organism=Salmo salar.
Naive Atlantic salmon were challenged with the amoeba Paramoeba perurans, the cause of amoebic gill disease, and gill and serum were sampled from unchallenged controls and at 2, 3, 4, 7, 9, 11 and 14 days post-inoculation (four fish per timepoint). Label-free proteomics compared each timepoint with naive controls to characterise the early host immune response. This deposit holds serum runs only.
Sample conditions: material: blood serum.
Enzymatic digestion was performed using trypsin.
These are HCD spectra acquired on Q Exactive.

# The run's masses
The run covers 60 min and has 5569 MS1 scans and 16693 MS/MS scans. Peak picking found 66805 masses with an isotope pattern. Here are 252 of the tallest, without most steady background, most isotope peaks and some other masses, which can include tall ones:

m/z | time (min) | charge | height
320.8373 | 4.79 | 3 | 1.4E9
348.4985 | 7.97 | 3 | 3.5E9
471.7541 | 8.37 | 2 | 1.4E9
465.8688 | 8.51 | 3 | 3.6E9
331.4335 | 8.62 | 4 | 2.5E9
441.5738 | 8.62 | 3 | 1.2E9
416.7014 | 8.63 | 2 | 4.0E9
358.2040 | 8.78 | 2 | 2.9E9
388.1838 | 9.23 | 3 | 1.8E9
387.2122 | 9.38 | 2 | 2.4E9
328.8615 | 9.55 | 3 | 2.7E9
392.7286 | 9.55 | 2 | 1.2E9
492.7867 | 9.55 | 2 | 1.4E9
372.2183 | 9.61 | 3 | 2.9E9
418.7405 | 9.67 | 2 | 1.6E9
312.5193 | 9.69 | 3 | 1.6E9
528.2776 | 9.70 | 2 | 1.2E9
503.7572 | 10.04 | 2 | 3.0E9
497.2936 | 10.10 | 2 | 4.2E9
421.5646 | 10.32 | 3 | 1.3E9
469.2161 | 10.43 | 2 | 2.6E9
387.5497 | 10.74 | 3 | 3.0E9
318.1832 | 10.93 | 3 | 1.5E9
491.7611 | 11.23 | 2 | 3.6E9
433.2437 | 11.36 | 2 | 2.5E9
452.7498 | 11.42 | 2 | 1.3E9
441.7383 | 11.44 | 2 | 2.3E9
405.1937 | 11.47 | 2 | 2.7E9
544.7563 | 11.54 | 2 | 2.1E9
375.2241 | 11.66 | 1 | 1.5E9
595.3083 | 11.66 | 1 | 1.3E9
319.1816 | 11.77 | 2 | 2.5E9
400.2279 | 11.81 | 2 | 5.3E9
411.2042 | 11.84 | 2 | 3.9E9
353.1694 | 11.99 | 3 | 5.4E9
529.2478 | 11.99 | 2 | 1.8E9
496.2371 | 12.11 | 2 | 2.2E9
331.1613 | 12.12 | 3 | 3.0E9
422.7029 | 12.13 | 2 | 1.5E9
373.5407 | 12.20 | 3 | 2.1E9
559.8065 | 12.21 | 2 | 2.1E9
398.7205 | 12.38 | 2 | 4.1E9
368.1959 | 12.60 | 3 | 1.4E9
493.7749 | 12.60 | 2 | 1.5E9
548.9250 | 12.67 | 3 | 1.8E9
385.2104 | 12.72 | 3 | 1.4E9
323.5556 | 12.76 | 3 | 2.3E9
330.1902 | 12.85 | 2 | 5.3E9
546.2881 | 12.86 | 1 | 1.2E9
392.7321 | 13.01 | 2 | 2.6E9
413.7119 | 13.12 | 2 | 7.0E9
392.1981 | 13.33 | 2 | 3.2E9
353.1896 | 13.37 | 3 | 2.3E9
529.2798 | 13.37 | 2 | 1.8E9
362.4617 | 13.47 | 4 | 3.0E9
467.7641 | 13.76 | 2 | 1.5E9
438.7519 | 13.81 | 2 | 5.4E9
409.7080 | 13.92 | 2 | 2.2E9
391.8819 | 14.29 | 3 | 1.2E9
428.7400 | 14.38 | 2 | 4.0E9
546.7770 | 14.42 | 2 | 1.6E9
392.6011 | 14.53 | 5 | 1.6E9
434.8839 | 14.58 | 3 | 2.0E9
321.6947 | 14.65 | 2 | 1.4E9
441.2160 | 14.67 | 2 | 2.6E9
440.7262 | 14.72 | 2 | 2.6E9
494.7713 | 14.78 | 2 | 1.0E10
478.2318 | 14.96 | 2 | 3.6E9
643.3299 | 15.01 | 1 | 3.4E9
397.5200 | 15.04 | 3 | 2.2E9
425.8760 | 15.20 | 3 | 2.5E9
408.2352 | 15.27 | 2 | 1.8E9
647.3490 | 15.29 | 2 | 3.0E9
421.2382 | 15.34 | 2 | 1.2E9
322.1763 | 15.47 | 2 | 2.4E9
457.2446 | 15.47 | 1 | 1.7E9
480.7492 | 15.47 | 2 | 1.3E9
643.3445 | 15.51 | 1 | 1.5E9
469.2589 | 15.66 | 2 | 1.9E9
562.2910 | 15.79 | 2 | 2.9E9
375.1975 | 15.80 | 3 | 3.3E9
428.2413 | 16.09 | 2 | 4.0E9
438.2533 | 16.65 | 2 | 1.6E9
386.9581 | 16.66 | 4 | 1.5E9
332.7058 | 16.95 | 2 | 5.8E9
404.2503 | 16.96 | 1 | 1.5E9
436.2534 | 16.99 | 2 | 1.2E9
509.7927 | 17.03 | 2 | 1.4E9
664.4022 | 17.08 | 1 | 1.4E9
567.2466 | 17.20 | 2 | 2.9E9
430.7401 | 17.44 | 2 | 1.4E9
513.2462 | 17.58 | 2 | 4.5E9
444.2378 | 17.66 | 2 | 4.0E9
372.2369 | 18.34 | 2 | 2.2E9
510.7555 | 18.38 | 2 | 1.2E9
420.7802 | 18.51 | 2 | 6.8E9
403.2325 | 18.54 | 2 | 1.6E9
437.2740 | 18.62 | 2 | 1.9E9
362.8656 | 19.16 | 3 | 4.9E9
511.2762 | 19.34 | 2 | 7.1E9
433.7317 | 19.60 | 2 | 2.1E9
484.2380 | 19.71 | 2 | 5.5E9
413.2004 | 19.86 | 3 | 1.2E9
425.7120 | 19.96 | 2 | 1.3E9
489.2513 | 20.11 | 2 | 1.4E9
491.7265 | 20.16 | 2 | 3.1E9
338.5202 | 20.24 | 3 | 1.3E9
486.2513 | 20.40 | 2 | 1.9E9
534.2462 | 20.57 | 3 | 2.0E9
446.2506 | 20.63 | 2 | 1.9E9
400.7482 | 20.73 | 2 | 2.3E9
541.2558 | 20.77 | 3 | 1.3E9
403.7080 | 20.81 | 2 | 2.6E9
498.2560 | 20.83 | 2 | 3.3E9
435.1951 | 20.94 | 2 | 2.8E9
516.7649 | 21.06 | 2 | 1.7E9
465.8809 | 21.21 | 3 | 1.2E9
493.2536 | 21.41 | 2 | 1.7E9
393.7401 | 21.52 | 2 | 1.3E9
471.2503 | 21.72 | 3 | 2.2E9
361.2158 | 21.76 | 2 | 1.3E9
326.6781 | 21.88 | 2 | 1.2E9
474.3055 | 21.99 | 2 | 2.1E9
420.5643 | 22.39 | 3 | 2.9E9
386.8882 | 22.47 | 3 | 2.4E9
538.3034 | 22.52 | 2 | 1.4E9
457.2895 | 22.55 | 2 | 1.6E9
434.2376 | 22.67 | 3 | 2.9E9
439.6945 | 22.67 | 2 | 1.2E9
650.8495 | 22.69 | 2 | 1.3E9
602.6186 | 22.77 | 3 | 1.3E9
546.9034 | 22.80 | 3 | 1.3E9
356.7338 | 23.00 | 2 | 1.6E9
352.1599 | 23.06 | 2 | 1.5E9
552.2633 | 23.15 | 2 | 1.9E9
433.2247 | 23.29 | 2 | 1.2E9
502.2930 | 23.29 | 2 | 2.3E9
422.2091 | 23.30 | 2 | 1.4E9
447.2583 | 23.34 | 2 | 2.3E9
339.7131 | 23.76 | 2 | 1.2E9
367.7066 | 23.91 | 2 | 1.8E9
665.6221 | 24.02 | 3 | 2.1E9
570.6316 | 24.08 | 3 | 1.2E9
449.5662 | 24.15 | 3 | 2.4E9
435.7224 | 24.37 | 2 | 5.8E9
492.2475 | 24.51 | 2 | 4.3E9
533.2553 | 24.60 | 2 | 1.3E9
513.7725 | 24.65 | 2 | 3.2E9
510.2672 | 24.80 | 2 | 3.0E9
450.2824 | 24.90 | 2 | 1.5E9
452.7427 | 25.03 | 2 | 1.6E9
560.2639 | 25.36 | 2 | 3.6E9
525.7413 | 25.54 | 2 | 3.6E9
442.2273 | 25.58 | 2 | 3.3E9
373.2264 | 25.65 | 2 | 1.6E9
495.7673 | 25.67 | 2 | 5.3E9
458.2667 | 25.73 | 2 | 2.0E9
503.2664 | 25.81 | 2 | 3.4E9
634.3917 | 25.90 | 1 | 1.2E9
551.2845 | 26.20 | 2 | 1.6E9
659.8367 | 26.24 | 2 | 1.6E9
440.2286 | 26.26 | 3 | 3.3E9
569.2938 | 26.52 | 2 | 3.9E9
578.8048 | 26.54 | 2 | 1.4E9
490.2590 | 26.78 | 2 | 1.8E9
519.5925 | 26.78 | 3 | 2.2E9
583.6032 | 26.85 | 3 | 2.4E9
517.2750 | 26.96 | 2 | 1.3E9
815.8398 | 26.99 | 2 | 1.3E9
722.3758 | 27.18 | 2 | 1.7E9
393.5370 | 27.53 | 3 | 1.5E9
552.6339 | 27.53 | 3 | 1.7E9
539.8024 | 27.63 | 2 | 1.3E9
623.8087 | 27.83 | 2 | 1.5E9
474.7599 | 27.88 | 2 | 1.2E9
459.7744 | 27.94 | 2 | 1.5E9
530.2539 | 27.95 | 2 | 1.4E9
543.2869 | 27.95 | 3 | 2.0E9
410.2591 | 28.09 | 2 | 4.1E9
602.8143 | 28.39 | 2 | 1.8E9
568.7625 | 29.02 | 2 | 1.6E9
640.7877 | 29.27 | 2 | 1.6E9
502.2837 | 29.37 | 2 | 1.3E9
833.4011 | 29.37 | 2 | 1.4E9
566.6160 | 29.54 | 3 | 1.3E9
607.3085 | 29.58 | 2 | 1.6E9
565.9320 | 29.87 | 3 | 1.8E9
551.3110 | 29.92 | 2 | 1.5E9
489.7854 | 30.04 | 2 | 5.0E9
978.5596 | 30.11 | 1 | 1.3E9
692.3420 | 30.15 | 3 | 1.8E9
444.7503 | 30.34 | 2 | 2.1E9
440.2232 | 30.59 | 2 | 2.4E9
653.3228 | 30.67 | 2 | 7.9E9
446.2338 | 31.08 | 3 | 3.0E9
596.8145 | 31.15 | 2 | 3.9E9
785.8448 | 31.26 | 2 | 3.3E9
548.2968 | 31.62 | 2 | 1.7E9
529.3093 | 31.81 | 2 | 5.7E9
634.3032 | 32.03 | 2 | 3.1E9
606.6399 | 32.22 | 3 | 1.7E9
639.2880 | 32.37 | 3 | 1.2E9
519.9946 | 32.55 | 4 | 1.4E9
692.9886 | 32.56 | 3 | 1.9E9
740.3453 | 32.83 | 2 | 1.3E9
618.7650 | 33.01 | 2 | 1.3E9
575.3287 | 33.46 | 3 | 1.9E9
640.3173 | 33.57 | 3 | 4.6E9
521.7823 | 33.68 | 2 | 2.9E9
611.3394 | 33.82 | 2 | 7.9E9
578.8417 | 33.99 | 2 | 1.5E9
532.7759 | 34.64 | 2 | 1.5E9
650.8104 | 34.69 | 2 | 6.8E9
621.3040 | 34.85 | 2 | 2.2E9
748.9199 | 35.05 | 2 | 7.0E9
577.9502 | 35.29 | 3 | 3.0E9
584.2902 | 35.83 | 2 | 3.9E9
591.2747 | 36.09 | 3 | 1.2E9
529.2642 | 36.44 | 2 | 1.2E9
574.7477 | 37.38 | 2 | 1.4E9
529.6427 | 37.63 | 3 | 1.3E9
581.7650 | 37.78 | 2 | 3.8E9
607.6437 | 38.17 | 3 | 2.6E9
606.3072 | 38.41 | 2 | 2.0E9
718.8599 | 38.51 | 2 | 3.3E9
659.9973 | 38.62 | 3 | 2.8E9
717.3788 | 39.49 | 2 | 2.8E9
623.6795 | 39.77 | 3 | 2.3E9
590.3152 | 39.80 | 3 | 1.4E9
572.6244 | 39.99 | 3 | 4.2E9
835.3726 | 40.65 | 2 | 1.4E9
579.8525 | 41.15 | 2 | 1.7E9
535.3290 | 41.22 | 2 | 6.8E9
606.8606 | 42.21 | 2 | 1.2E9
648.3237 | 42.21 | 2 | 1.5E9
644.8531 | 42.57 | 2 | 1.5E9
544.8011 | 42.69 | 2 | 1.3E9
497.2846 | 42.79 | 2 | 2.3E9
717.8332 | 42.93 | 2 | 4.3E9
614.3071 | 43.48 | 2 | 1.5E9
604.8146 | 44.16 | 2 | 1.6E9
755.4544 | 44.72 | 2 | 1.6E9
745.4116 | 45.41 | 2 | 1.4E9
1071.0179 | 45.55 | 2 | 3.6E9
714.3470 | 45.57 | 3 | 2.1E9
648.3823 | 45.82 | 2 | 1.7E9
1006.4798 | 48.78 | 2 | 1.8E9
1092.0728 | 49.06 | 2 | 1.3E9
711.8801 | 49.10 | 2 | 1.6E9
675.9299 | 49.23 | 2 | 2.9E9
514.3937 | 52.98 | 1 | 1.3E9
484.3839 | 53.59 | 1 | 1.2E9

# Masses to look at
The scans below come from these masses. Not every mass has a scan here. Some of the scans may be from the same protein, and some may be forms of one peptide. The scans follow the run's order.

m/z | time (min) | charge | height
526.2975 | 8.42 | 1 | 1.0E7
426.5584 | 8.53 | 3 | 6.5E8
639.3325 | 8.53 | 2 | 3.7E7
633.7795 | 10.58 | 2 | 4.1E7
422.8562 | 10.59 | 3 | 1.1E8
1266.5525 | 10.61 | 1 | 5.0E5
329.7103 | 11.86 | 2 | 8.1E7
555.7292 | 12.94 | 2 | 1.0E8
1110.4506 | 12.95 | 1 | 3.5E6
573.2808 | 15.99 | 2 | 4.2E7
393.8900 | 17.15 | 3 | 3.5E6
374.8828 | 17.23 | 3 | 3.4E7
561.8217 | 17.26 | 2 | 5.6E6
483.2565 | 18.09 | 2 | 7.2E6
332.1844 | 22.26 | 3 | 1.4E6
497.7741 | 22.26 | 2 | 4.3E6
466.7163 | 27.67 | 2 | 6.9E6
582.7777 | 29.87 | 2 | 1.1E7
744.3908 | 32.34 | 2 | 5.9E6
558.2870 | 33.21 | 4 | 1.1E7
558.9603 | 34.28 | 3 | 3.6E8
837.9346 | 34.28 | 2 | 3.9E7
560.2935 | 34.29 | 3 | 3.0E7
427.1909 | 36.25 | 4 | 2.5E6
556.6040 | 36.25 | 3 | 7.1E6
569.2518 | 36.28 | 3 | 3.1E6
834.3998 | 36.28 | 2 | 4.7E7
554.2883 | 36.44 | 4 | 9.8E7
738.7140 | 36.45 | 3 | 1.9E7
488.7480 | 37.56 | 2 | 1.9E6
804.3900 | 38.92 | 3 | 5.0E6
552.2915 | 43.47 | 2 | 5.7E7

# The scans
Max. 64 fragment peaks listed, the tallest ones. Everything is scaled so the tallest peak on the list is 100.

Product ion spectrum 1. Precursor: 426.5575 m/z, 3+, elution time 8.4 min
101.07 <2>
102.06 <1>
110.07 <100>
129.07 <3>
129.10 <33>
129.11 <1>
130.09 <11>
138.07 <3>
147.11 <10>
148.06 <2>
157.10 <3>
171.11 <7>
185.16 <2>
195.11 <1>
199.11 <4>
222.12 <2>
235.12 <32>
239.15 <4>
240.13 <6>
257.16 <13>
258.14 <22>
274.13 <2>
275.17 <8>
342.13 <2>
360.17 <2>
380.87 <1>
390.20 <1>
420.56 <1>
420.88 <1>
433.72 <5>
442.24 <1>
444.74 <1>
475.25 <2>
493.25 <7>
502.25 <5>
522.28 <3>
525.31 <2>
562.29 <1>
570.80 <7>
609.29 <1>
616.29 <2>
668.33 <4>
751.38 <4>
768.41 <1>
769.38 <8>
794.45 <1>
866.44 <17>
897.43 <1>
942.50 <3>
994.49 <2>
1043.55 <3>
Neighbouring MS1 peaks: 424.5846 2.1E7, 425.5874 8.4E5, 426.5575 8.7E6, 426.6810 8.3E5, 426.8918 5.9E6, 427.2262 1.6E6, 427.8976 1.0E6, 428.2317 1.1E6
Call: HPTGLRPEDQK, very high
From: Plasma retinol-binding protein II (LOC106578982, A0A1S3NEB8)
Peak annotations:
imm(H): 110.07
y1-H2O: 129.10
b2: 235.12
y2-NH3: 258.14
y2-H2O: 257.16
y1-NH3: 130.09
y1: 147.11
y2: 275.17
b9-H2O++: 493.25
int(GL): 171.11
y10++: 570.80
b9++: 502.25
int(PT): 199.11
y9++: 522.28
y9: 1043.55
y8: 942.50
int(PTGLR): 525.31
int(PED): 342.13
imm(Q): 101.07
y5: 616.29
y10+++: 380.87
precursor-H2O+++: 420.56
imm(E): 102.06
imm(R): 129.11
y3: 390.20
y10-NH3++: 562.29
precursor-NH3+++: 420.88
b8++: 444.74

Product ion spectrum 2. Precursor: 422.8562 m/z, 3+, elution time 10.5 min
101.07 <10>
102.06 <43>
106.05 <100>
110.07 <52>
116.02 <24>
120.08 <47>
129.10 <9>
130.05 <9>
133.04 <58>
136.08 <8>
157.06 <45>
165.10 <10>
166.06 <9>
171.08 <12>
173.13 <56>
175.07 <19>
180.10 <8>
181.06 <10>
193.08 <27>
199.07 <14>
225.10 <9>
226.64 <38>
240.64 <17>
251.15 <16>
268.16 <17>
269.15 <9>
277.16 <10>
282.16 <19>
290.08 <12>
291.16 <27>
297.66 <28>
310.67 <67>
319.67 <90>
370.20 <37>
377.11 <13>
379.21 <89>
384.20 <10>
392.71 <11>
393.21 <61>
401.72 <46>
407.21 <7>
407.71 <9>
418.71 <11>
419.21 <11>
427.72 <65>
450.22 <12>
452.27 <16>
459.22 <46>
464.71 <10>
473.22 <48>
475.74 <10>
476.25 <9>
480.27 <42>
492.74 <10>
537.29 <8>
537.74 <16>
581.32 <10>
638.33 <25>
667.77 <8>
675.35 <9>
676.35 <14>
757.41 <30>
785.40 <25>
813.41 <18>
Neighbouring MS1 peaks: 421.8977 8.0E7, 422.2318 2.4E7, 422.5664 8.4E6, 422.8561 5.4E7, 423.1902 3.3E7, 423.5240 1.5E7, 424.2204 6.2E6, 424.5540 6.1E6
Call: RVSHTGFC[Carbamidomethyl]ESS, very high
From: Plasma retinol-binding protein II (LOC106578982, A0A1S3NEB8)
Peak annotations:
y1: 106.05
b6++: 319.67
b6-H2O++: 310.67
b7++: 393.21
imm(C(cam)): 133.04
imm(H): 110.07
b8++: 473.22
b2-NH3++: 120.08
imm(E): 102.06
b4: 480.27
a7: 757.41
y2: 193.08
b5++: 291.16
b6: 638.33
b7: 785.40
y2-H2O: 175.07
b5-H2O++: 282.16
b4++: 240.64
b9++: 537.74
a4: 452.27
int(C[Carbamidomethyl]ES): 377.11
b7-H2O++: 384.20
b5: 581.32
int(SH): 225.10

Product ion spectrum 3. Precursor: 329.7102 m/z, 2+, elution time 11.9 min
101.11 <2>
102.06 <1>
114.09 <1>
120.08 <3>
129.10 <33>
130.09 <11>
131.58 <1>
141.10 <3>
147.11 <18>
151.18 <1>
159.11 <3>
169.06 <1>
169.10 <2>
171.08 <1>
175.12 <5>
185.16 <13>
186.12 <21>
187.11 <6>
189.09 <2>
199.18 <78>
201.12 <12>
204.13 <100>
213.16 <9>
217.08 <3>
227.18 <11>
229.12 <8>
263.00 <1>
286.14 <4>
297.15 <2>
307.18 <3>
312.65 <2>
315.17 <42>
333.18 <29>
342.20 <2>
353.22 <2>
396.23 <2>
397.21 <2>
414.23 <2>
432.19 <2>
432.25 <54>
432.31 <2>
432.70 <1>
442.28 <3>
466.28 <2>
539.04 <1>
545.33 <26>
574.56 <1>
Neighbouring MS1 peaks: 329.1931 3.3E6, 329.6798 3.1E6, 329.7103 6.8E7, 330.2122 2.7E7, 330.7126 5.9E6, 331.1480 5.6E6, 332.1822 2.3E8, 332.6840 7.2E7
Call: no peptide assigned

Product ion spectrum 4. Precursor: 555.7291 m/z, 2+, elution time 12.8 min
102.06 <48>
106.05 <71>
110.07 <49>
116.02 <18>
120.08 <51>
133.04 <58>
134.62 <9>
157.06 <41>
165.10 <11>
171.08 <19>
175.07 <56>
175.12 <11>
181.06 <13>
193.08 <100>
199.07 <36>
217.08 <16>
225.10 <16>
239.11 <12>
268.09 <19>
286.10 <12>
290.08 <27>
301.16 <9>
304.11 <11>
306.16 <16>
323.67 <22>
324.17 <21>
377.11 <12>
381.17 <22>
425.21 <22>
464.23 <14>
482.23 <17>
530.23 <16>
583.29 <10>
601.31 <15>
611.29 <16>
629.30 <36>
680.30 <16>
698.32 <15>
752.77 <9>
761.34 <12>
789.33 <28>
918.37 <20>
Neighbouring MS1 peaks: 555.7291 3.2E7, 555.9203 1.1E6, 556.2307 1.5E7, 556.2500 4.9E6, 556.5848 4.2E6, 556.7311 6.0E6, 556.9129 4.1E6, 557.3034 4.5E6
Against scan 2, this peptide measures about 156.10 Da lighter. Shared peaks include that scan's y1 and y2. Moved by the same mass: that scan's b4 to 324.17 (b3 here), b5 to 425.21 (b4 here), b6 to 482.23 (b5 here), b7 to 629.30 (b6 here).
Call: VSHTGFC[Carbamidomethyl]ESS, very high
From: Plasma retinol-binding protein II (LOC106578982, A0A1S3NEB8)
Peak annotations:
y2: 193.08
y1: 106.05
imm(C(cam)): 133.04
y2-H2O: 175.07
imm(F): 120.08
imm(H): 110.07
imm(E): 102.06
int(ES-H2O): 199.07
b6: 629.30
b7: 789.33
int(C[Carbamidomethyl]E): 290.08
b4: 425.21
b3: 324.17
b8: 918.37
b5: 482.23
int(ES): 217.08
b6-H2O: 611.29
b3-H2O: 306.16
int(SH): 225.10
a6: 601.31
b5-H2O: 464.23
a7: 761.34
int(HT): 239.11
int(C[Carbamidomethyl]ES): 377.11
y3-H2O: 304.11

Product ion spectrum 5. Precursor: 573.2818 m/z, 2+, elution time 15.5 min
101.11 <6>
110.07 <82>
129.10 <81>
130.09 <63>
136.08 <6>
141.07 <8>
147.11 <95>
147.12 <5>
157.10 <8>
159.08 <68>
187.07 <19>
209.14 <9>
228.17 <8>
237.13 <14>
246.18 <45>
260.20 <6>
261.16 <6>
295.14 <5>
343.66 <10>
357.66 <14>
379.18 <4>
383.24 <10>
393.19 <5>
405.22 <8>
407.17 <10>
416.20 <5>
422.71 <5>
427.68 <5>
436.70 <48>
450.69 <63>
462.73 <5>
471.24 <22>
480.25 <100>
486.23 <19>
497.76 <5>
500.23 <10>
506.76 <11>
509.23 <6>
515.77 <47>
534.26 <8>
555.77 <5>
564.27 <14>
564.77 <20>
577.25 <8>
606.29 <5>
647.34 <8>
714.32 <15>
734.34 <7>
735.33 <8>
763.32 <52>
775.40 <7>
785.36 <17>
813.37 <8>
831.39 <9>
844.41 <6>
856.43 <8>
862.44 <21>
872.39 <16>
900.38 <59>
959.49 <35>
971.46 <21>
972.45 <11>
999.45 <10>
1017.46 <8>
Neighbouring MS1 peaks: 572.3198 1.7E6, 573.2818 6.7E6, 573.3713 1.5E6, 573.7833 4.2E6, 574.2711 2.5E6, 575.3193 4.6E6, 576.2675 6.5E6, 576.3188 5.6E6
Call: not identified

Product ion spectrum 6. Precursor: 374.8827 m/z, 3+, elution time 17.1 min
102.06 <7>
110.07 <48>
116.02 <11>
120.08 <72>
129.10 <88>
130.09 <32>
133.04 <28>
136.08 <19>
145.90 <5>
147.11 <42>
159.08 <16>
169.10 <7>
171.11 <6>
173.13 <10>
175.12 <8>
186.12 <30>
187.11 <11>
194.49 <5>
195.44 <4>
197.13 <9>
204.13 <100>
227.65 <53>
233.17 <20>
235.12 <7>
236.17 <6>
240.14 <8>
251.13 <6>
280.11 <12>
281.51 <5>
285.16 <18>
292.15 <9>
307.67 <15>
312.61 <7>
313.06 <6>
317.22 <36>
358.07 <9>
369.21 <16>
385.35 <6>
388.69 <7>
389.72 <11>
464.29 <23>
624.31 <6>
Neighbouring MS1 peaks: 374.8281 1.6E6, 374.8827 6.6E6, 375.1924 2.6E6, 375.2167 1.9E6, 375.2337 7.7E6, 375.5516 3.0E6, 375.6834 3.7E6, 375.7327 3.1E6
Call: KKEIC[Carbamidomethyl]FLGK, very high
From: Plasma retinol-binding protein II (LOC106578982, A0A1S3NEB8)
Peak annotations:
y2: 204.13
b2++: 129.10
imm(F): 120.08
y1: 147.11
y3: 317.22
y1-NH3: 130.09
y2-H2O: 186.12
imm(C(cam)): 133.04
y4: 464.29
precursor-NH3+++: 369.21
y2-NH3: 187.11
imm(E): 102.06
int(LG): 171.11
y5: 624.31

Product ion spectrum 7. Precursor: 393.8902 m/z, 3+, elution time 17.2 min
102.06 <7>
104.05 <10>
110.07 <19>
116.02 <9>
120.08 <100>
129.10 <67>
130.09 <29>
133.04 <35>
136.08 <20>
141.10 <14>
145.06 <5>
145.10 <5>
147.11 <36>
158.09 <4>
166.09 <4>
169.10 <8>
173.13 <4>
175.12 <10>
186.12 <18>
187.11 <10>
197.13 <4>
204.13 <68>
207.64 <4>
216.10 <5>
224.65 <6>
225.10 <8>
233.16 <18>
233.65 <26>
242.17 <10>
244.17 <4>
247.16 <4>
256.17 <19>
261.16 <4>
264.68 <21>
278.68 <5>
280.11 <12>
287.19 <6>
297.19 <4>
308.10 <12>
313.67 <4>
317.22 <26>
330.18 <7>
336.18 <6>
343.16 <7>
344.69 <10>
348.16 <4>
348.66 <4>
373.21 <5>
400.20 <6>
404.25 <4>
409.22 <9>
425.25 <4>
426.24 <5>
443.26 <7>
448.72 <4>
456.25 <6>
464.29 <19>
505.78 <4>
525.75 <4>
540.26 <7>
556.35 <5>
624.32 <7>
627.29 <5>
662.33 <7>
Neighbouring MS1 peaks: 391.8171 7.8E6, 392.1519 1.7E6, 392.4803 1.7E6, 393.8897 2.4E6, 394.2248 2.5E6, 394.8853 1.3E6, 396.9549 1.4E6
Call: [Carbamidomethyl]-KKEIC[Carbamidomethyl]FLGK, very low; or K[Carbamidomethyl]KEIC[Carbamidomethyl]FLGK, very low; or KK[Carbamidomethyl]EIC[Carbamidomethyl]FLGK, very low
Same sequence; the site is what is uncertain.
From: Plasma retinol-binding protein II (LOC106578982, A0A1S3NEB8), if the peptide is right
Peak annotations under the best match:
imm(F): 120.08
y2: 204.13
y1-H2O: 129.10
y1: 147.11
imm(C(cam)): 133.04
y1-NH3: 130.09
y3: 317.22
y4: 464.29
b1: 186.12
int(FL-CO): 233.16
int(C[Carbamidomethyl]F-CO): 280.11
int(C[Carbamidomethyl]F): 308.10
y2-NH3: 187.11
b3: 443.26
imm(E): 102.06
y5: 624.32
b3-NH3: 426.24
b4: 556.35
b4++: 278.68
b2-NH3: 297.19
int(FL): 261.16
b3-H2O: 425.25

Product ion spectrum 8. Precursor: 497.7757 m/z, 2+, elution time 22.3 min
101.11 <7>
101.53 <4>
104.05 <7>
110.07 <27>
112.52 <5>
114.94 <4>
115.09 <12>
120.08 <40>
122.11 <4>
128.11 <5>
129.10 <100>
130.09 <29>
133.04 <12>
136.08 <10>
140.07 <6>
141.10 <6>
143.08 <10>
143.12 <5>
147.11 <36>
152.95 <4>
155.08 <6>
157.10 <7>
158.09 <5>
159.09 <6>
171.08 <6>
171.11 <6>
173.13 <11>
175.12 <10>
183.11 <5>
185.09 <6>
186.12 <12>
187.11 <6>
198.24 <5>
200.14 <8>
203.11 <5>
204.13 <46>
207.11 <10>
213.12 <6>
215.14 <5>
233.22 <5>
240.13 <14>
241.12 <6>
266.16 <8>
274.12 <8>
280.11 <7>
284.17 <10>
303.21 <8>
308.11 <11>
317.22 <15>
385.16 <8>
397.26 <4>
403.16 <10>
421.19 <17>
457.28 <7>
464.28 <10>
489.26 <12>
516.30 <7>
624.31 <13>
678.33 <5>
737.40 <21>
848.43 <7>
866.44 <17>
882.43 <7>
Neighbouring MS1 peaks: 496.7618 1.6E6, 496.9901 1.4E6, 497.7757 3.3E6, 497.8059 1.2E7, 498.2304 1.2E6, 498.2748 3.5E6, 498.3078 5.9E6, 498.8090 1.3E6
Relative to scan 6, the neutral mass is about 128.09 Da lighter. Shared peaks include scan 6's y1, y2, y3, y4 and y5.
Call: KEIC[Carbamidomethyl]FLGK, high
From: Plasma retinol-binding protein II (LOC106578982, A0A1S3NEB8)
Peak annotations:
y1-H2O: 129.10
y2: 204.13
imm(F): 120.08
y1: 147.11
y1-NH3: 130.09
y6: 737.40
y7: 866.44
int(IC[Carbamidomethyl]F): 421.19
y3: 317.22
b2-H2O: 240.13
y5: 624.31
precursor-NH3++: 489.26
y2-H2O: 186.12
imm(C(cam)): 133.04
y4: 464.28
int(EIC[Carbamidomethyl]): 403.16
b7: 848.43
a1: 101.11
b2-NH3: 241.12
y2-NH3: 187.11
b5: 678.33

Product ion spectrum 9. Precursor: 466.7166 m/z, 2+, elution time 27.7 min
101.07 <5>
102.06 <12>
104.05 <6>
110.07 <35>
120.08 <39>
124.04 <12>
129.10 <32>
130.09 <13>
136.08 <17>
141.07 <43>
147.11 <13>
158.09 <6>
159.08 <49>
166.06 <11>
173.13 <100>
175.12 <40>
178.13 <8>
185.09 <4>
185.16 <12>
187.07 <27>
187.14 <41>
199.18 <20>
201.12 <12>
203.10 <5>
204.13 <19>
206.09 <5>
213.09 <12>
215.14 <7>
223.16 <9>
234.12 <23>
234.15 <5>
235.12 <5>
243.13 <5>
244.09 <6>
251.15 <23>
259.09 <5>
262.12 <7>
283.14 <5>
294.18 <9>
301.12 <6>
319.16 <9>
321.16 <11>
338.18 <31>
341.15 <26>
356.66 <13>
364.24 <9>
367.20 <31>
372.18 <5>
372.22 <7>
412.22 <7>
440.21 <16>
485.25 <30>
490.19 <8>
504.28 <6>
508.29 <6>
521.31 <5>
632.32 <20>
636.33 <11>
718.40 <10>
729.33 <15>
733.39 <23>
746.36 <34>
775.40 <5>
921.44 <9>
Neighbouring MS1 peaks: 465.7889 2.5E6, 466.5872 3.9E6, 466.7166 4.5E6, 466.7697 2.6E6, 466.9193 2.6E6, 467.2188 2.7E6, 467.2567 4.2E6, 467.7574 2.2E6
Call: GENFFYR, very high
From: Papilin-like (LOC106571140, A0A1S3M8B9)
Peak annotations:
a2: 159.08
y1: 175.12
imm(F): 120.08
y5: 746.36
y2: 338.18
y3: 485.25
b2: 187.07
y4: 632.32
imm(Y): 136.08
y5-NH3: 729.33
imm(E): 102.06
y2-NH3: 321.16
b3: 301.12
y1-NH3: 158.09

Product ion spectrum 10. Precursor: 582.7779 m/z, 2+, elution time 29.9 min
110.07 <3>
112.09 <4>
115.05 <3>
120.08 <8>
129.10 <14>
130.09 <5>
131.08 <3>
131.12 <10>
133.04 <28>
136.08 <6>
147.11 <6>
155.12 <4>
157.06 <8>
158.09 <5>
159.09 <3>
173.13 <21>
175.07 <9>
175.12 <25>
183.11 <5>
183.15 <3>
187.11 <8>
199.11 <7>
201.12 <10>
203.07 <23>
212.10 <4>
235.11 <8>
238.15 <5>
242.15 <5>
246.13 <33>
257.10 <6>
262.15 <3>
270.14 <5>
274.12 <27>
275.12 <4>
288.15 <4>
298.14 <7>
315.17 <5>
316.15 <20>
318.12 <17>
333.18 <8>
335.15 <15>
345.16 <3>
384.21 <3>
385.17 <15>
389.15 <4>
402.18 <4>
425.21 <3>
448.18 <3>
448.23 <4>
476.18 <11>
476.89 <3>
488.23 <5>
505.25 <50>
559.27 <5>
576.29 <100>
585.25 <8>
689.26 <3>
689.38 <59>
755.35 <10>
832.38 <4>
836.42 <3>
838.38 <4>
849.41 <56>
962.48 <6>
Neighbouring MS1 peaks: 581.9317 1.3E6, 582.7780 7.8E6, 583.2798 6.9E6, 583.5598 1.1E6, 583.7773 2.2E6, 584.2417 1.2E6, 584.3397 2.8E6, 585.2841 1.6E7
Call: SDIC[Carbamidomethyl]IAGIC[Carbamidomethyl]R, very high
From: Papilin-like (LOC106571140, A0A1S3M8B9)
Peak annotations:
y5: 576.29
y6: 689.38
y7: 849.41
y4: 505.25
int(IC[Carbamidomethyl]-CO): 246.13
imm(C(cam)): 133.04
int(IC[Carbamidomethyl]): 274.12
y1: 175.12
b2: 203.07
b3: 316.15
y2-NH3: 318.12
y2: 335.15
b4: 476.18
a2: 175.07
b3-H2O: 298.14
y8: 962.48
y4-NH3: 488.23
y1-NH3: 158.09
int(IAG): 242.15
y5-NH3: 559.27
y3: 448.23
y7-NH3: 832.38
a3: 288.15
int(C[Carbamidomethyl]IAG): 402.18
int(DIC[Carbamidomethyl]): 389.15
imm(R-NH3): 112.09
int(C[Carbamidomethyl]IA): 345.16
y7++: 425.21

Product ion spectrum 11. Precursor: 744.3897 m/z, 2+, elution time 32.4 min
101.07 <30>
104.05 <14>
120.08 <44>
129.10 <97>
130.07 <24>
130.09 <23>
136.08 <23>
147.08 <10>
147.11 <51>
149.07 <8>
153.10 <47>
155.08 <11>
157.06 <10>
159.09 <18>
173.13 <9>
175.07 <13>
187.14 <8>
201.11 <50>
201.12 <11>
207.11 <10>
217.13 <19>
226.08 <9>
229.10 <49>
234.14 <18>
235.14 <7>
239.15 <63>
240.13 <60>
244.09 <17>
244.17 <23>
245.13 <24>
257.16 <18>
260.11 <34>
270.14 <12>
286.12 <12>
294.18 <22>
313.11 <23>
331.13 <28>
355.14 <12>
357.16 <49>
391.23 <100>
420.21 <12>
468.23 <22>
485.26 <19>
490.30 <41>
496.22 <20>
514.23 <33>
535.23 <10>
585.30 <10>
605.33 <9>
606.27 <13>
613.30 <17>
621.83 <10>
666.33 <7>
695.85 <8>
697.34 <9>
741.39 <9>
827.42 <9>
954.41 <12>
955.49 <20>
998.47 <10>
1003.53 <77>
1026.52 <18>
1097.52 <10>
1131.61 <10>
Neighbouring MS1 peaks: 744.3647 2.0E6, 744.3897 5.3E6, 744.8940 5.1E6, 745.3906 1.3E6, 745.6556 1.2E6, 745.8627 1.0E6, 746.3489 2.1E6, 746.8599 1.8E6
Call: PMQKPGMIDVPFK, very high
From: Beta-2-glycoprotein 1 (LOC106585643, A0A1S3PIP9)
Peak annotations:
y3: 391.23
y1-H2O: 129.10
y9: 1003.53
y1: 147.11
a2: 201.11
b2: 229.10
b3: 357.16
imm(F): 120.08
y4: 490.30
int(PGMID): 514.23
imm(Q): 101.07
y1-NH3: 130.09
b4-NH3: 468.23
y2: 294.18
b4: 485.26
int(PGMIDV): 613.30
imm(M): 104.05
int(PGM): 286.12
b9: 998.47
y10: 1131.61
y11-NH3++: 621.83
y5: 605.33

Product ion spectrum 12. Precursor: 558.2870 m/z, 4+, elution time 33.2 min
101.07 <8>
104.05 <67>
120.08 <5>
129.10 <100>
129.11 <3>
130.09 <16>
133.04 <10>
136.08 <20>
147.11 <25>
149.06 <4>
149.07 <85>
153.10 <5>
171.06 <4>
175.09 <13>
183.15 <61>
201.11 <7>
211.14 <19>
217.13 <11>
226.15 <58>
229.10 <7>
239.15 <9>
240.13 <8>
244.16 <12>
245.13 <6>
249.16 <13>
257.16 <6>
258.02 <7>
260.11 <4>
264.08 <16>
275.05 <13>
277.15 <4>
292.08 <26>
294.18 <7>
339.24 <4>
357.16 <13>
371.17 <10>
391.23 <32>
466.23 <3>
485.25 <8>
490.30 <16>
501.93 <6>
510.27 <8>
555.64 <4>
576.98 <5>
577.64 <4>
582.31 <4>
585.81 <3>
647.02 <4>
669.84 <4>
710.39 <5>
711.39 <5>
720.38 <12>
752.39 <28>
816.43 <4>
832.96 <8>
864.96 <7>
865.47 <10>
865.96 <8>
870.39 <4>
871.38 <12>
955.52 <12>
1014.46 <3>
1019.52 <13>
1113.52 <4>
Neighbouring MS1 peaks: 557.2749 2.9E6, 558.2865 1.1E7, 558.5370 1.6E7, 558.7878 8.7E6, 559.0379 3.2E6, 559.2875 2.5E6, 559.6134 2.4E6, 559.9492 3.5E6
Relative to scan 11, the neutral mass is about 742.35 Da heavier. The peaks in common include that scan's y1, y2, y3 and y4.
Call: MC[Carbamidomethyl]PLPKPMQKPGM[Oxidation]IDVPFK, very high
From: Beta-2-glycoprotein 1 (LOC106585643, A0A1S3PIP9)
Peak annotations:
y1-H2O: 129.10
imm(M): 104.05
y3: 391.23
y13++: 752.39
b2: 292.08
y1: 147.11
y1-NH3: 130.09
a2: 264.08
y4: 490.30
int(PMQ): 357.16
y9: 1019.52
y13-CH4SO++: 720.38
y9-CH4SO: 955.52
y15++ isotope: 865.47
int(C[Carbamidomethyl]PL): 371.17
imm(C(cam)): 133.04
int(KPMQ): 485.25
y15-CH4SO++: 832.96
imm(Q): 101.07
y9++: 510.27
y2: 294.18
y15++: 864.96
y13+++: 501.93
y15+++: 576.98
imm(F): 120.08
y14++: 816.43
int(PKPMQ): 582.31
y2-NH3: 277.15
y17+++: 647.02
int(LPK): 339.24

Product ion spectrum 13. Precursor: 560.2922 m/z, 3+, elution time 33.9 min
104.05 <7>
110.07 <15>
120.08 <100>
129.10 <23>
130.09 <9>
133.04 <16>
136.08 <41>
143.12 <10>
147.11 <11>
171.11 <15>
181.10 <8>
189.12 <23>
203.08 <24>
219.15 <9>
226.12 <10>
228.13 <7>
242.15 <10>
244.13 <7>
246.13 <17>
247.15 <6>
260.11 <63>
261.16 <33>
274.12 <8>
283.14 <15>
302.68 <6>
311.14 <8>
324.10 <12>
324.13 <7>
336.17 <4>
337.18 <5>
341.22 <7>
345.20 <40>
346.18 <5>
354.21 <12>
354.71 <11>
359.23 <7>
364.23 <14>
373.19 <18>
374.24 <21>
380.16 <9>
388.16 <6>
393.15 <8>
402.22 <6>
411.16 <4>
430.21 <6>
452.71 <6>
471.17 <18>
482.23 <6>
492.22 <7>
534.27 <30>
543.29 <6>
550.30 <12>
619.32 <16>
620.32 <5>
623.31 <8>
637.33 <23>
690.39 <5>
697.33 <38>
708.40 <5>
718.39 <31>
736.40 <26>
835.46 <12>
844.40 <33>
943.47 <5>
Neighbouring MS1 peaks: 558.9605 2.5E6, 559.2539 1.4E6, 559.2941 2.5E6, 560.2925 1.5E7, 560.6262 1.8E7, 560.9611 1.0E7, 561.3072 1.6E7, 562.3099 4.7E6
Call: ILHGESVVFYC[Carbamidomethyl]LNK, very high
From: a variant or close relative of Beta-2-glycoprotein 1 (LOC106585643, A0A1S3PIP9)
Peak annotations:
imm(F): 120.08
imm(Y): 136.08
y5: 697.33
y6: 844.40
y2: 261.16
b7-H2O: 718.39
y4: 534.27
b7: 736.40
y1-H2O: 129.10
b6: 637.33
y3: 374.24
int(FYC[Carbamidomethyl]): 471.17
int(C[Carbamidomethyl]L-CO): 246.13
b6-H2O: 619.32
imm(C(cam)): 133.04
int(FY-CO): 283.14
imm(H): 110.07
b3: 364.23
b8: 835.46
int(YC[Carbamidomethyl]): 324.10
b5: 550.30
y1: 147.11
int(VF-CO): 219.15
y1-NH3: 130.09
int(FY): 311.14
int(C[Carbamidomethyl]L): 274.12
int(HGE): 324.13
int(LN): 228.13
y2-NH3: 244.13
int(VF): 247.15
y7: 943.47
a7: 708.40
int(HGES): 411.16

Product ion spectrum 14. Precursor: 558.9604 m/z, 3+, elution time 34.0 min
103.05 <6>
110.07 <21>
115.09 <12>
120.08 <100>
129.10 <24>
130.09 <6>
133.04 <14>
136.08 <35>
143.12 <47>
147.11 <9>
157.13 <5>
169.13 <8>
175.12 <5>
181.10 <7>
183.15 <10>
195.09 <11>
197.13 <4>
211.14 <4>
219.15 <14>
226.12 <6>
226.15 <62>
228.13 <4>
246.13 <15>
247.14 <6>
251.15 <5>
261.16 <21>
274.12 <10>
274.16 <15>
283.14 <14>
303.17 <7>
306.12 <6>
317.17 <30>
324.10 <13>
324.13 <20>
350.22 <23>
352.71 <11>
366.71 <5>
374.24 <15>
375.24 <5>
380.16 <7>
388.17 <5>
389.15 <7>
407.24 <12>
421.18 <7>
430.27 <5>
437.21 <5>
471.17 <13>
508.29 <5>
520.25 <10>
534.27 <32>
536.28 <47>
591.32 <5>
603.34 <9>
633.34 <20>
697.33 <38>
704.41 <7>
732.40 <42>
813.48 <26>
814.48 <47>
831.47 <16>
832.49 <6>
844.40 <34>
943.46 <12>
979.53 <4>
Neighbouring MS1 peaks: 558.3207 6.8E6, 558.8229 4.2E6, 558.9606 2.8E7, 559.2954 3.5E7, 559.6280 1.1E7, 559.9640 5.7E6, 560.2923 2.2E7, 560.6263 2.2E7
Call: VLHGEPVVFYC[Carbamidomethyl]LNK, very high
From: Beta-2-glycoprotein 1 (LOC106585643, A0A1S3PIP9)
Peak annotations:
imm(F): 120.08
b5: 536.28
b7: 732.40
y5: 697.33
imm(Y): 136.08
y6: 844.40
y4: 534.27
b6++: 317.17
y1-H2O: 129.10
b3: 350.22
y2: 261.16
imm(H): 110.07
b6: 633.34
b8: 831.47
int(C[Carbamidomethyl]L-CO): 246.13
y3: 374.24
int(VF-CO): 219.15
imm(C(cam)): 133.04
int(FYC[Carbamidomethyl]): 471.17
y7: 943.46
b4: 407.24
int(HG): 195.09
int(C[Carbamidomethyl]L): 274.12
y1: 147.11
int(PV-CO): 169.13
a7: 704.41
int(HGEP): 421.18
y1-NH3: 130.09
int(VF): 247.14
int(C[Carbamidomethyl]LN): 388.17
int(LHGE): 437.21
b7++: 366.71
int(LH): 251.15
a5: 508.29
int(PV): 197.13
int(LN): 228.13

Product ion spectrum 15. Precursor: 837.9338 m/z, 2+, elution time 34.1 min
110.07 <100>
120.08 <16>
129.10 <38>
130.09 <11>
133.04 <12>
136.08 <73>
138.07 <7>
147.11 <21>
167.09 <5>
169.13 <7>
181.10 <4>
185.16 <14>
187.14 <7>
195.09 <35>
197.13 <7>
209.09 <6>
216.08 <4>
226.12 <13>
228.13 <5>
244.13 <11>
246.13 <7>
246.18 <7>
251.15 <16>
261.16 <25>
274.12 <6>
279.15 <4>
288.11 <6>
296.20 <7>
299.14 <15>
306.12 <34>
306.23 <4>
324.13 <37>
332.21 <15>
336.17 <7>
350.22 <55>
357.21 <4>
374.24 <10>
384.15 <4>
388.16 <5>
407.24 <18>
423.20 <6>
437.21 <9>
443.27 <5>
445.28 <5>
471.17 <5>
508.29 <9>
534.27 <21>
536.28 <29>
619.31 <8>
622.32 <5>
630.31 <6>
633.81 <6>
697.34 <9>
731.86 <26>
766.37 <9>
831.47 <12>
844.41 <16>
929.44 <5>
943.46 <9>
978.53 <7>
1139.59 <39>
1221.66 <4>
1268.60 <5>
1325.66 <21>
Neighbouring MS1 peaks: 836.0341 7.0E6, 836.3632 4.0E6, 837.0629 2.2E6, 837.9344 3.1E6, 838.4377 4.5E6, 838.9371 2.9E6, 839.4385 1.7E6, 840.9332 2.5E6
Same neutral mass as scan 14, in a different charge state and at about the same time. Shared peaks include that scan's b5, b8, y1, y2, y3, y4, y5 and y6.
Call: VLHGEPVVFYC[Carbamidomethyl]LNK, very high
From: Beta-2-glycoprotein 1 (LOC106585643, A0A1S3PIP9)
Peak annotations:
imm(H): 110.07
imm(Y): 136.08
b3: 350.22
y9: 1139.59
y1-H2O: 129.10
int(HGE): 324.13
int(HG): 195.09
int(HGE-H2O): 306.12
b5: 536.28
y12++: 731.86
y2: 261.16
y4: 534.27
y1: 147.11
y11: 1325.66
b4: 407.24
y6: 844.41
int(LH): 251.15
imm(F): 120.08
b3-H2O: 332.21
a2: 185.16
b8: 831.47
imm(C(cam)): 133.04
y1-NH3: 130.09
y2-NH3: 244.13
y3: 374.24
y5: 697.34
a5: 508.29
int(LHGE): 437.21
int(PV): 197.13
int(C[Carbamidomethyl]L-CO): 246.13
b9: 978.53
int(PVV): 296.20
int(PV-CO): 169.13
int(C[Carbamidomethyl]L): 274.12
int(LN): 228.13
int(FYC[Carbamidomethyl]): 471.17
int(PVVF): 443.27
int(HG-CO): 167.09
int(C[Carbamidomethyl]LN): 388.16
y3-NH3: 357.21

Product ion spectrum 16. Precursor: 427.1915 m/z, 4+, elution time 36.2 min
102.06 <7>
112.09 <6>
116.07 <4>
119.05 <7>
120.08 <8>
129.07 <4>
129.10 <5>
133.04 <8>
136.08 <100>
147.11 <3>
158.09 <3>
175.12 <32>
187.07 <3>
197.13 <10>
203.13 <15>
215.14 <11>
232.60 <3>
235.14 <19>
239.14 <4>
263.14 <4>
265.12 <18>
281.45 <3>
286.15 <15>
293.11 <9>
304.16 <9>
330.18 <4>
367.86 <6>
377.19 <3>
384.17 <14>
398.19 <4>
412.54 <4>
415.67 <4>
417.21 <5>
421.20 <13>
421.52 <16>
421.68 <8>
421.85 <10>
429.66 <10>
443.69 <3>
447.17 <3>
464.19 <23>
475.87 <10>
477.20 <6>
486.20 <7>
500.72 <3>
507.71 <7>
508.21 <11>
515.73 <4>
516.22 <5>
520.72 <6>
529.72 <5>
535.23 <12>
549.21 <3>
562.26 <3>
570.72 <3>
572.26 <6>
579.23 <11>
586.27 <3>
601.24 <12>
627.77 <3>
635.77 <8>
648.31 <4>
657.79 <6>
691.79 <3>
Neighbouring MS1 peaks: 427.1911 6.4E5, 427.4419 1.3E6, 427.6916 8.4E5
Call: VYEIGEEVTLAC[Carbamidomethyl]ER plus a calcium ion in place of two protons (+37.947 Da), site not determined, high
From: Beta-2-glycoprotein 1 (LOC106585643, A0A1S3PIP9)
Peak annotations:
imm(Y): 136.08
y1: 175.12
y3: 464.19
a2: 235.14
int(YE-CO): 265.12
y2-H2O: 286.15
y4: 535.23
y10++: 601.24
y8++: 508.21
int(TL): 215.14
int(TL-H2O): 197.13
y2: 304.16
int(YE): 293.11
imm(C(cam)): 133.04
imm(E): 102.06
y11++: 657.79
imm(R-NH3): 112.09
b2: 263.14
y5: 648.31
y3-NH3: 447.17
y1-NH3: 158.09
int(GE): 187.07
y3++: 232.60

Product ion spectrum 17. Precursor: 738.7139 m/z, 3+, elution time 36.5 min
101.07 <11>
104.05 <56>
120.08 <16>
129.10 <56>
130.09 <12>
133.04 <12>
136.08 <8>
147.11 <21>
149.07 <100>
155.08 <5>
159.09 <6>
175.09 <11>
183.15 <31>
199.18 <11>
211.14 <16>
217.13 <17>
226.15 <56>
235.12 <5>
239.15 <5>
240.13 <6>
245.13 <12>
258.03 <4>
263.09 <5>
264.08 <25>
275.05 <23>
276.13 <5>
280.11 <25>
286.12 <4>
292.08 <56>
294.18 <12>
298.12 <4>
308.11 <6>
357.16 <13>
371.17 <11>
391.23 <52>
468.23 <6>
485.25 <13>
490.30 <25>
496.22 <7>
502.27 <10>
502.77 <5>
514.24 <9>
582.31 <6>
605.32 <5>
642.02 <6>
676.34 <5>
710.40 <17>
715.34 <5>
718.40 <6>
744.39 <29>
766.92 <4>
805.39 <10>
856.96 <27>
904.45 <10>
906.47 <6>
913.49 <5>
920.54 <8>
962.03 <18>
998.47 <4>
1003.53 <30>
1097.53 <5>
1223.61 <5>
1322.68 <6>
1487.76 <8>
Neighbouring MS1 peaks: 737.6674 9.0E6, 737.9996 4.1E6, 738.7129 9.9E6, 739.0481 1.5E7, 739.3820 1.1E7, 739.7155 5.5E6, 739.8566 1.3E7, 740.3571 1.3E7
Against scan 12, this peptide measures about 16.00 Da lighter. Shared peaks include scan 12's b2, y1, y2, y3 and y4. Moved by the same mass, divided by the ion's charge: that scan's y9 to 1003.53, y9++ to 502.27, y13++ to 744.39, y15++ to 856.96.
Call: MC[Carbamidomethyl]PLPKPMQKPGMIDVPFK, very high
From: Beta-2-glycoprotein 1 (LOC106585643, A0A1S3PIP9)
Peak annotations:
int(PK): 226.15
imm(M): 104.05
b2: 292.08
y1-H2O: 129.10
y3: 391.23
int(PL-CO): 183.15
y9: 1003.53
y13++: 744.39
y15++: 856.96
a2: 264.08
y4: 490.30
y1: 147.11
y17++: 962.03
int(PF-CO): 217.13
int(PKPMQK): 710.40
imm(F): 120.08
int(PL): 211.14
int(PMQ): 357.16
int(KPMQ): 485.25
y1-NH3: 130.09
int(PF): 245.13
y2: 294.18
imm(C(cam)): 133.04
int(C[Carbamidomethyl]PL): 371.17
imm(Q): 101.07
y9++: 502.27
int(PGMID): 514.24
y13: 1487.76
y8: 906.47
int(C[Carbamidomethyl]PLP): 468.23
int(PKPMQ): 582.31
int(PG): 155.08
y16++: 913.49
y5: 605.32
int(PGM): 286.12

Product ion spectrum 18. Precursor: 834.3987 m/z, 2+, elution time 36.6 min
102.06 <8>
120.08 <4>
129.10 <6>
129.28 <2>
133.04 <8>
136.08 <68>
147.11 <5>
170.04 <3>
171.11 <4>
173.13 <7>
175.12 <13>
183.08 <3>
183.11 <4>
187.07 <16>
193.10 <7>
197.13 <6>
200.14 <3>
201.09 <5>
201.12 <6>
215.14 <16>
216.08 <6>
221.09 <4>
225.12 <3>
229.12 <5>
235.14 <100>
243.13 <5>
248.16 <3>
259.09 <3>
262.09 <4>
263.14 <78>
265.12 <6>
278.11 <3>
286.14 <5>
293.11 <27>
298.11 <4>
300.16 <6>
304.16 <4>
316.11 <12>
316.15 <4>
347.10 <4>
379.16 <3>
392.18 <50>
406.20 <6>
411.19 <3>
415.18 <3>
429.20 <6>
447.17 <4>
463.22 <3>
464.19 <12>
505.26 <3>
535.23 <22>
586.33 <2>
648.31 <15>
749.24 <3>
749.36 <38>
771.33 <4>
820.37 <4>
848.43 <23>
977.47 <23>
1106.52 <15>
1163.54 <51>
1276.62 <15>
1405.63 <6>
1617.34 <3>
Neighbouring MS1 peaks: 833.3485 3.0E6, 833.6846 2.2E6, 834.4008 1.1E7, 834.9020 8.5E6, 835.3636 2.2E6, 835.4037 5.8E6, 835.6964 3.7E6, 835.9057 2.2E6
Compared with scan 16, this peptide measures about 37.95 Da lighter. Shared peaks include scan 16's b2, y1, y2, y3, y4 and y5.
Call: VYEIGEEVTLAC[Carbamidomethyl]ER, very high
From: Beta-2-glycoprotein 1 (LOC106585643, A0A1S3PIP9)
Peak annotations:
a2: 235.14
b2: 263.14
imm(Y): 136.08
y10: 1163.54
b3: 392.18
y6: 749.36
int(YE): 293.11
y7: 848.43
y8: 977.47
y4: 535.23
int(TL): 215.14
int(GE): 187.07
y5: 648.31
y11: 1276.62
y9: 1106.52
y1: 175.12
int(GEE): 316.11
y3: 464.19
imm(E): 102.06
imm(C(cam)): 133.04
int(VT-CO): 173.13
int(YE-CO): 265.12
int(TL-H2O): 197.13
int(EIGE): 429.20
int(EIG): 300.16
int(VT): 201.12
int(YEI): 406.20
int(EV): 229.12
int(EI): 243.13
y2: 304.16
y3-NH3: 447.17
b7: 820.37
int(GEE-H2O): 298.11
int(IG): 171.11
int(VT-H2O): 183.11
int(EE): 259.09
int(EI-H2O): 225.12
b4: 505.26
int(YEIG): 463.22
int(GEEV): 415.18

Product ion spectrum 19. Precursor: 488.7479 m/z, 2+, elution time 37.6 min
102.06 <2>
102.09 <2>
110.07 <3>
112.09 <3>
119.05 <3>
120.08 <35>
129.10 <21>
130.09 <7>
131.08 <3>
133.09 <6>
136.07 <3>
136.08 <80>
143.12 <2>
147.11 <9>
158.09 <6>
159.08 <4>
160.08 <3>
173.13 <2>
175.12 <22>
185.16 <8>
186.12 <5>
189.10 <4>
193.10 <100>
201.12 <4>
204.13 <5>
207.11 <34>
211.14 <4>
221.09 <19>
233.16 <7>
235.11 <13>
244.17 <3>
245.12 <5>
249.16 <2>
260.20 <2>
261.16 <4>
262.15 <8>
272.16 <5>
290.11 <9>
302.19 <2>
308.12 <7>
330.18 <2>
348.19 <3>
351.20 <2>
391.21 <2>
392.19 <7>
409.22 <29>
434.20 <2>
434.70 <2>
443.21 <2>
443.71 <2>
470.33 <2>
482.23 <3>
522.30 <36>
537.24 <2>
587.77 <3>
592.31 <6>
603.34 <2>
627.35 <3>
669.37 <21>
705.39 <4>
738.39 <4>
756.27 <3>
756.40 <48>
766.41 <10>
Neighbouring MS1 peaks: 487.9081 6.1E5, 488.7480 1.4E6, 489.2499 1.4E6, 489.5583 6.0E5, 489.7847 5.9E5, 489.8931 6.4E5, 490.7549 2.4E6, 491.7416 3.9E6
Call: GYSFIFSR, very high
From: Plasma retinol-binding protein II (LOC106578982, A0A1S3NEB8)
Peak annotations:
a2: 193.10
imm(Y): 136.08
y6: 756.40
y4: 522.30
imm(F): 120.08
int(SF-CO): 207.11
y3: 409.22
y1: 175.12
y5: 669.37
b2: 221.09
int(SF): 235.11
b3-H2O: 290.11
y2: 262.15
int(FI-CO): 233.16
y3-NH3: 392.19
b3: 308.12
y1-NH3: 158.09
y2-NH3: 245.12
y6-H2O: 738.39
int(FI): 261.16
int(SFI): 348.19
imm(R-NH3): 112.09
int(SFI-H2O): 330.18
y3-H2O: 391.21

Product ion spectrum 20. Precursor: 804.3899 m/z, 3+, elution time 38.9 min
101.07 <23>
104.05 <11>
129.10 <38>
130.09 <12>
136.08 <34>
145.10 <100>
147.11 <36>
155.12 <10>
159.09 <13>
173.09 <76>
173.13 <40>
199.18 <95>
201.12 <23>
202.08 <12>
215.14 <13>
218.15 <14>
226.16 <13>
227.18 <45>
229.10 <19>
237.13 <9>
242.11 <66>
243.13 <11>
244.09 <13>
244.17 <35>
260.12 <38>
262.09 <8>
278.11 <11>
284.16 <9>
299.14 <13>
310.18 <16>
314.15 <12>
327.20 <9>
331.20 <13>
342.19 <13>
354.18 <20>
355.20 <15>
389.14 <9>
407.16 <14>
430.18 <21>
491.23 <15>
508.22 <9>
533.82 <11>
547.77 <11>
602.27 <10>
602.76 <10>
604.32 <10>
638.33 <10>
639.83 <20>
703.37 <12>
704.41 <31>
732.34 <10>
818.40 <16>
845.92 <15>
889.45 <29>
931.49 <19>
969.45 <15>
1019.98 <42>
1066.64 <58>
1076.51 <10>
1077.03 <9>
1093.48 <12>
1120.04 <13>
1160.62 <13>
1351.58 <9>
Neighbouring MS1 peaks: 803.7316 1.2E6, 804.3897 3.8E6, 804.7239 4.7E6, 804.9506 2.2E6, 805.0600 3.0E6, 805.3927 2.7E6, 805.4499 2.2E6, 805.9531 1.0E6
Call: TASITC[Carbamidomethyl]SASGEWTKLDLVC[Carbamidomethyl]SPK, very high
From: a variant or close relative of Beta-2-glycoprotein 1 (LOC106585643, A0A1S3PIP9)
Peak annotations:
a2: 145.10
b2: 173.09
b3-H2O: 242.11
y18++: 1019.98
int(SI-CO): 173.13
y1-H2O: 129.10
b3: 260.12
y1: 147.11
y2: 244.17
y16++: 889.45
int(SI): 201.12
y8: 931.49
y7: 818.40
y4: 491.23
y15++: 845.92
b4-H2O: 355.20
y17++: 969.45
y20++: 1120.04
int(IT): 215.14
y3: 331.20
y2-H2O: 226.16
imm(W): 159.09
y10: 1160.62
y6: 703.37
y1-NH3: 130.09
y19++: 1076.51
int(TC[Carbamidomethyl]): 262.09

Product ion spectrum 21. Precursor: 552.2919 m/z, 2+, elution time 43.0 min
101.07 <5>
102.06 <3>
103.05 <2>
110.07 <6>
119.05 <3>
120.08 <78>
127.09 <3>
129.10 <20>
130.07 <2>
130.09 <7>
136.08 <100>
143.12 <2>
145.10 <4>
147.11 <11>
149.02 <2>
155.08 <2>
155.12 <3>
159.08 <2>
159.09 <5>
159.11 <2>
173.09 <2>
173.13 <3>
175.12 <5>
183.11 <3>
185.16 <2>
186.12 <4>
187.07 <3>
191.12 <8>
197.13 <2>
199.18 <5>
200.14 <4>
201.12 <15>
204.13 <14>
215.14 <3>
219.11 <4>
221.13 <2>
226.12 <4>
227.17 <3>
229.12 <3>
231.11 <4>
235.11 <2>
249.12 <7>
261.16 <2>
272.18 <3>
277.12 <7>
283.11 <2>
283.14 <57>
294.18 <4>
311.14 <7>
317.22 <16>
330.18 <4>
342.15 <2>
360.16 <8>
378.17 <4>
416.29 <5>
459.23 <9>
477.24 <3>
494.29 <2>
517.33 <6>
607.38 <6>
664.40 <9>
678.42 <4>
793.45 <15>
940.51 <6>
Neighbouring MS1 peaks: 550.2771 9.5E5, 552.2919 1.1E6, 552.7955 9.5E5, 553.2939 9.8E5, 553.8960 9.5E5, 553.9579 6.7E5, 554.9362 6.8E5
Call: YFEFTVLGK, very high
From: Thrombospondin-4-B (LOC106568354, A0ABM3CPI8)
Peak annotations:
imm(Y): 136.08
imm(F): 120.08
a2: 283.14
y1-H2O: 129.10
y3: 317.22
int(TV): 201.12
y7: 793.45
y2: 204.13
y1: 147.11
y6: 664.40
int(EFT-H2O): 360.16
y1-NH3: 130.09
int(FT): 249.12
int(FE): 277.12
b2: 311.14
y5: 517.33
y8: 940.51
y4: 416.29
int(EFT): 378.17
int(FT-H2O): 231.11
y2-H2O: 186.12
int(TV-H2O): 183.11
int(EFTV): 477.24
int(TV-CO): 173.13
imm(E): 102.06
int(FT-CO): 221.13

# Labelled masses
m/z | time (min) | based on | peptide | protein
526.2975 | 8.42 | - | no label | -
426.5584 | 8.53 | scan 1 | HPTGLRPEDQK | Plasma retinol-binding protein II (A0A1S3NEB8)
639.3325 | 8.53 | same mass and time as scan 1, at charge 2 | HPTGLRPEDQK | Plasma retinol-binding protein II (A0A1S3NEB8)
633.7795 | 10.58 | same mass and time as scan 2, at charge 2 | RVSHTGFC[Carbamidomethyl]ESS | Plasma retinol-binding protein II (A0A1S3NEB8)
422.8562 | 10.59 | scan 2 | RVSHTGFC[Carbamidomethyl]ESS | Plasma retinol-binding protein II (A0A1S3NEB8)
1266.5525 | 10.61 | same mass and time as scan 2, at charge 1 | RVSHTGFC[Carbamidomethyl]ESS | Plasma retinol-binding protein II (A0A1S3NEB8)
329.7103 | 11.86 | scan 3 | no label | -
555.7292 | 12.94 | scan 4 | VSHTGFC[Carbamidomethyl]ESS | Plasma retinol-binding protein II (A0A1S3NEB8)
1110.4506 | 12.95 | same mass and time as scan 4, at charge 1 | VSHTGFC[Carbamidomethyl]ESS | Plasma retinol-binding protein II (A0A1S3NEB8)
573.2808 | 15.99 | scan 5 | no label | -
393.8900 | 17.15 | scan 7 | [Carbamidomethyl]-KKEIC[Carbamidomethyl]FLGK (only a guess) | Plasma retinol-binding protein II (A0A1S3NEB8), if the peptide is right
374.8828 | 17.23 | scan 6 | KKEIC[Carbamidomethyl]FLGK | Plasma retinol-binding protein II (A0A1S3NEB8)
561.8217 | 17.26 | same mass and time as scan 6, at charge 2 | KKEIC[Carbamidomethyl]FLGK | Plasma retinol-binding protein II (A0A1S3NEB8)
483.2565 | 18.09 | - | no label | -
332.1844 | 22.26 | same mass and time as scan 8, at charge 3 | KEIC[Carbamidomethyl]FLGK | Plasma retinol-binding protein II (A0A1S3NEB8)
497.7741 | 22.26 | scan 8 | KEIC[Carbamidomethyl]FLGK | Plasma retinol-binding protein II (A0A1S3NEB8)
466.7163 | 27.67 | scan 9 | GENFFYR | Papilin-like (A0A1S3M8B9)
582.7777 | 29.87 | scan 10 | SDIC[Carbamidomethyl]IAGIC[Carbamidomethyl]R | Papilin-like (A0A1S3M8B9)
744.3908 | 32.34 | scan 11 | PMQKPGMIDVPFK | Beta-2-glycoprotein 1 (A0A1S3PIP9)
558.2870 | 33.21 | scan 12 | MC[Carbamidomethyl]PLPKPMQKPGM[Oxidation]IDVPFK | Beta-2-glycoprotein 1 (A0A1S3PIP9)
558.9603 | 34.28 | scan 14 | VLHGEPVVFYC[Carbamidomethyl]LNK | Beta-2-glycoprotein 1 (A0A1S3PIP9)
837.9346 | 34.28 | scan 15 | VLHGEPVVFYC[Carbamidomethyl]LNK | Beta-2-glycoprotein 1 (A0A1S3PIP9)
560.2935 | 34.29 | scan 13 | ILHGESVVFYC[Carbamidomethyl]LNK | a variant or close relative of Beta-2-glycoprotein 1 (A0A1S3PIP9)
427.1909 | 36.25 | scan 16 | VYEIGEEVTLAC[Carbamidomethyl]ER and a calcium ion in place of two protons (+37.947 Da), position not fixed by the fragments | Beta-2-glycoprotein 1 (A0A1S3PIP9)
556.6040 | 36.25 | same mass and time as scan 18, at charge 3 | VYEIGEEVTLAC[Carbamidomethyl]ER | Beta-2-glycoprotein 1 (A0A1S3PIP9)
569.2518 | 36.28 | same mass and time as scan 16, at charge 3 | VYEIGEEVTLAC[Carbamidomethyl]ER with a calcium ion in place of two protons (+37.947 Da); the site is not settled | Beta-2-glycoprotein 1 (A0A1S3PIP9)
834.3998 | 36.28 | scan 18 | VYEIGEEVTLAC[Carbamidomethyl]ER | Beta-2-glycoprotein 1 (A0A1S3PIP9)
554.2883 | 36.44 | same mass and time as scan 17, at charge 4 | MC[Carbamidomethyl]PLPKPMQKPGMIDVPFK | Beta-2-glycoprotein 1 (A0A1S3PIP9)
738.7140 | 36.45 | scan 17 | MC[Carbamidomethyl]PLPKPMQKPGMIDVPFK | Beta-2-glycoprotein 1 (A0A1S3PIP9)
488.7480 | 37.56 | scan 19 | GYSFIFSR | Plasma retinol-binding protein II (A0A1S3NEB8)
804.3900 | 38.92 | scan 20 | TASITC[Carbamidomethyl]SASGEWTKLDLVC[Carbamidomethyl]SPK | a variant or close relative of Beta-2-glycoprotein 1 (A0A1S3PIP9)
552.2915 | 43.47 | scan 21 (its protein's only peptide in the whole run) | YFEFTVLGK | Thrombospondin-4-B (A0ABM3CPI8) (rests on one peptide)

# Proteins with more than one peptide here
- Scans 1, 2, 4, 6, 8 and 19: 6 peptides of Plasma retinol-binding protein II (LOC106578982, A0A1S3NEB8). These scans cover residues 147-165, 171-179 and 182-192 of its 192 residues. Scan 7 may belong here too.
- Scans 9 and 10: 2 peptides of Papilin-like (LOC106571140, A0A1S3M8B9). These scans cover residues 123-129 and 145-154 of its 565 residues.
- Scans 11, 12, 13, 14, 15, 16, 17, 18 and 20: 6 peptides of Beta-2-glycoprotein 1 (LOC106585643, A0A1S3PIP9) or of its close relatives.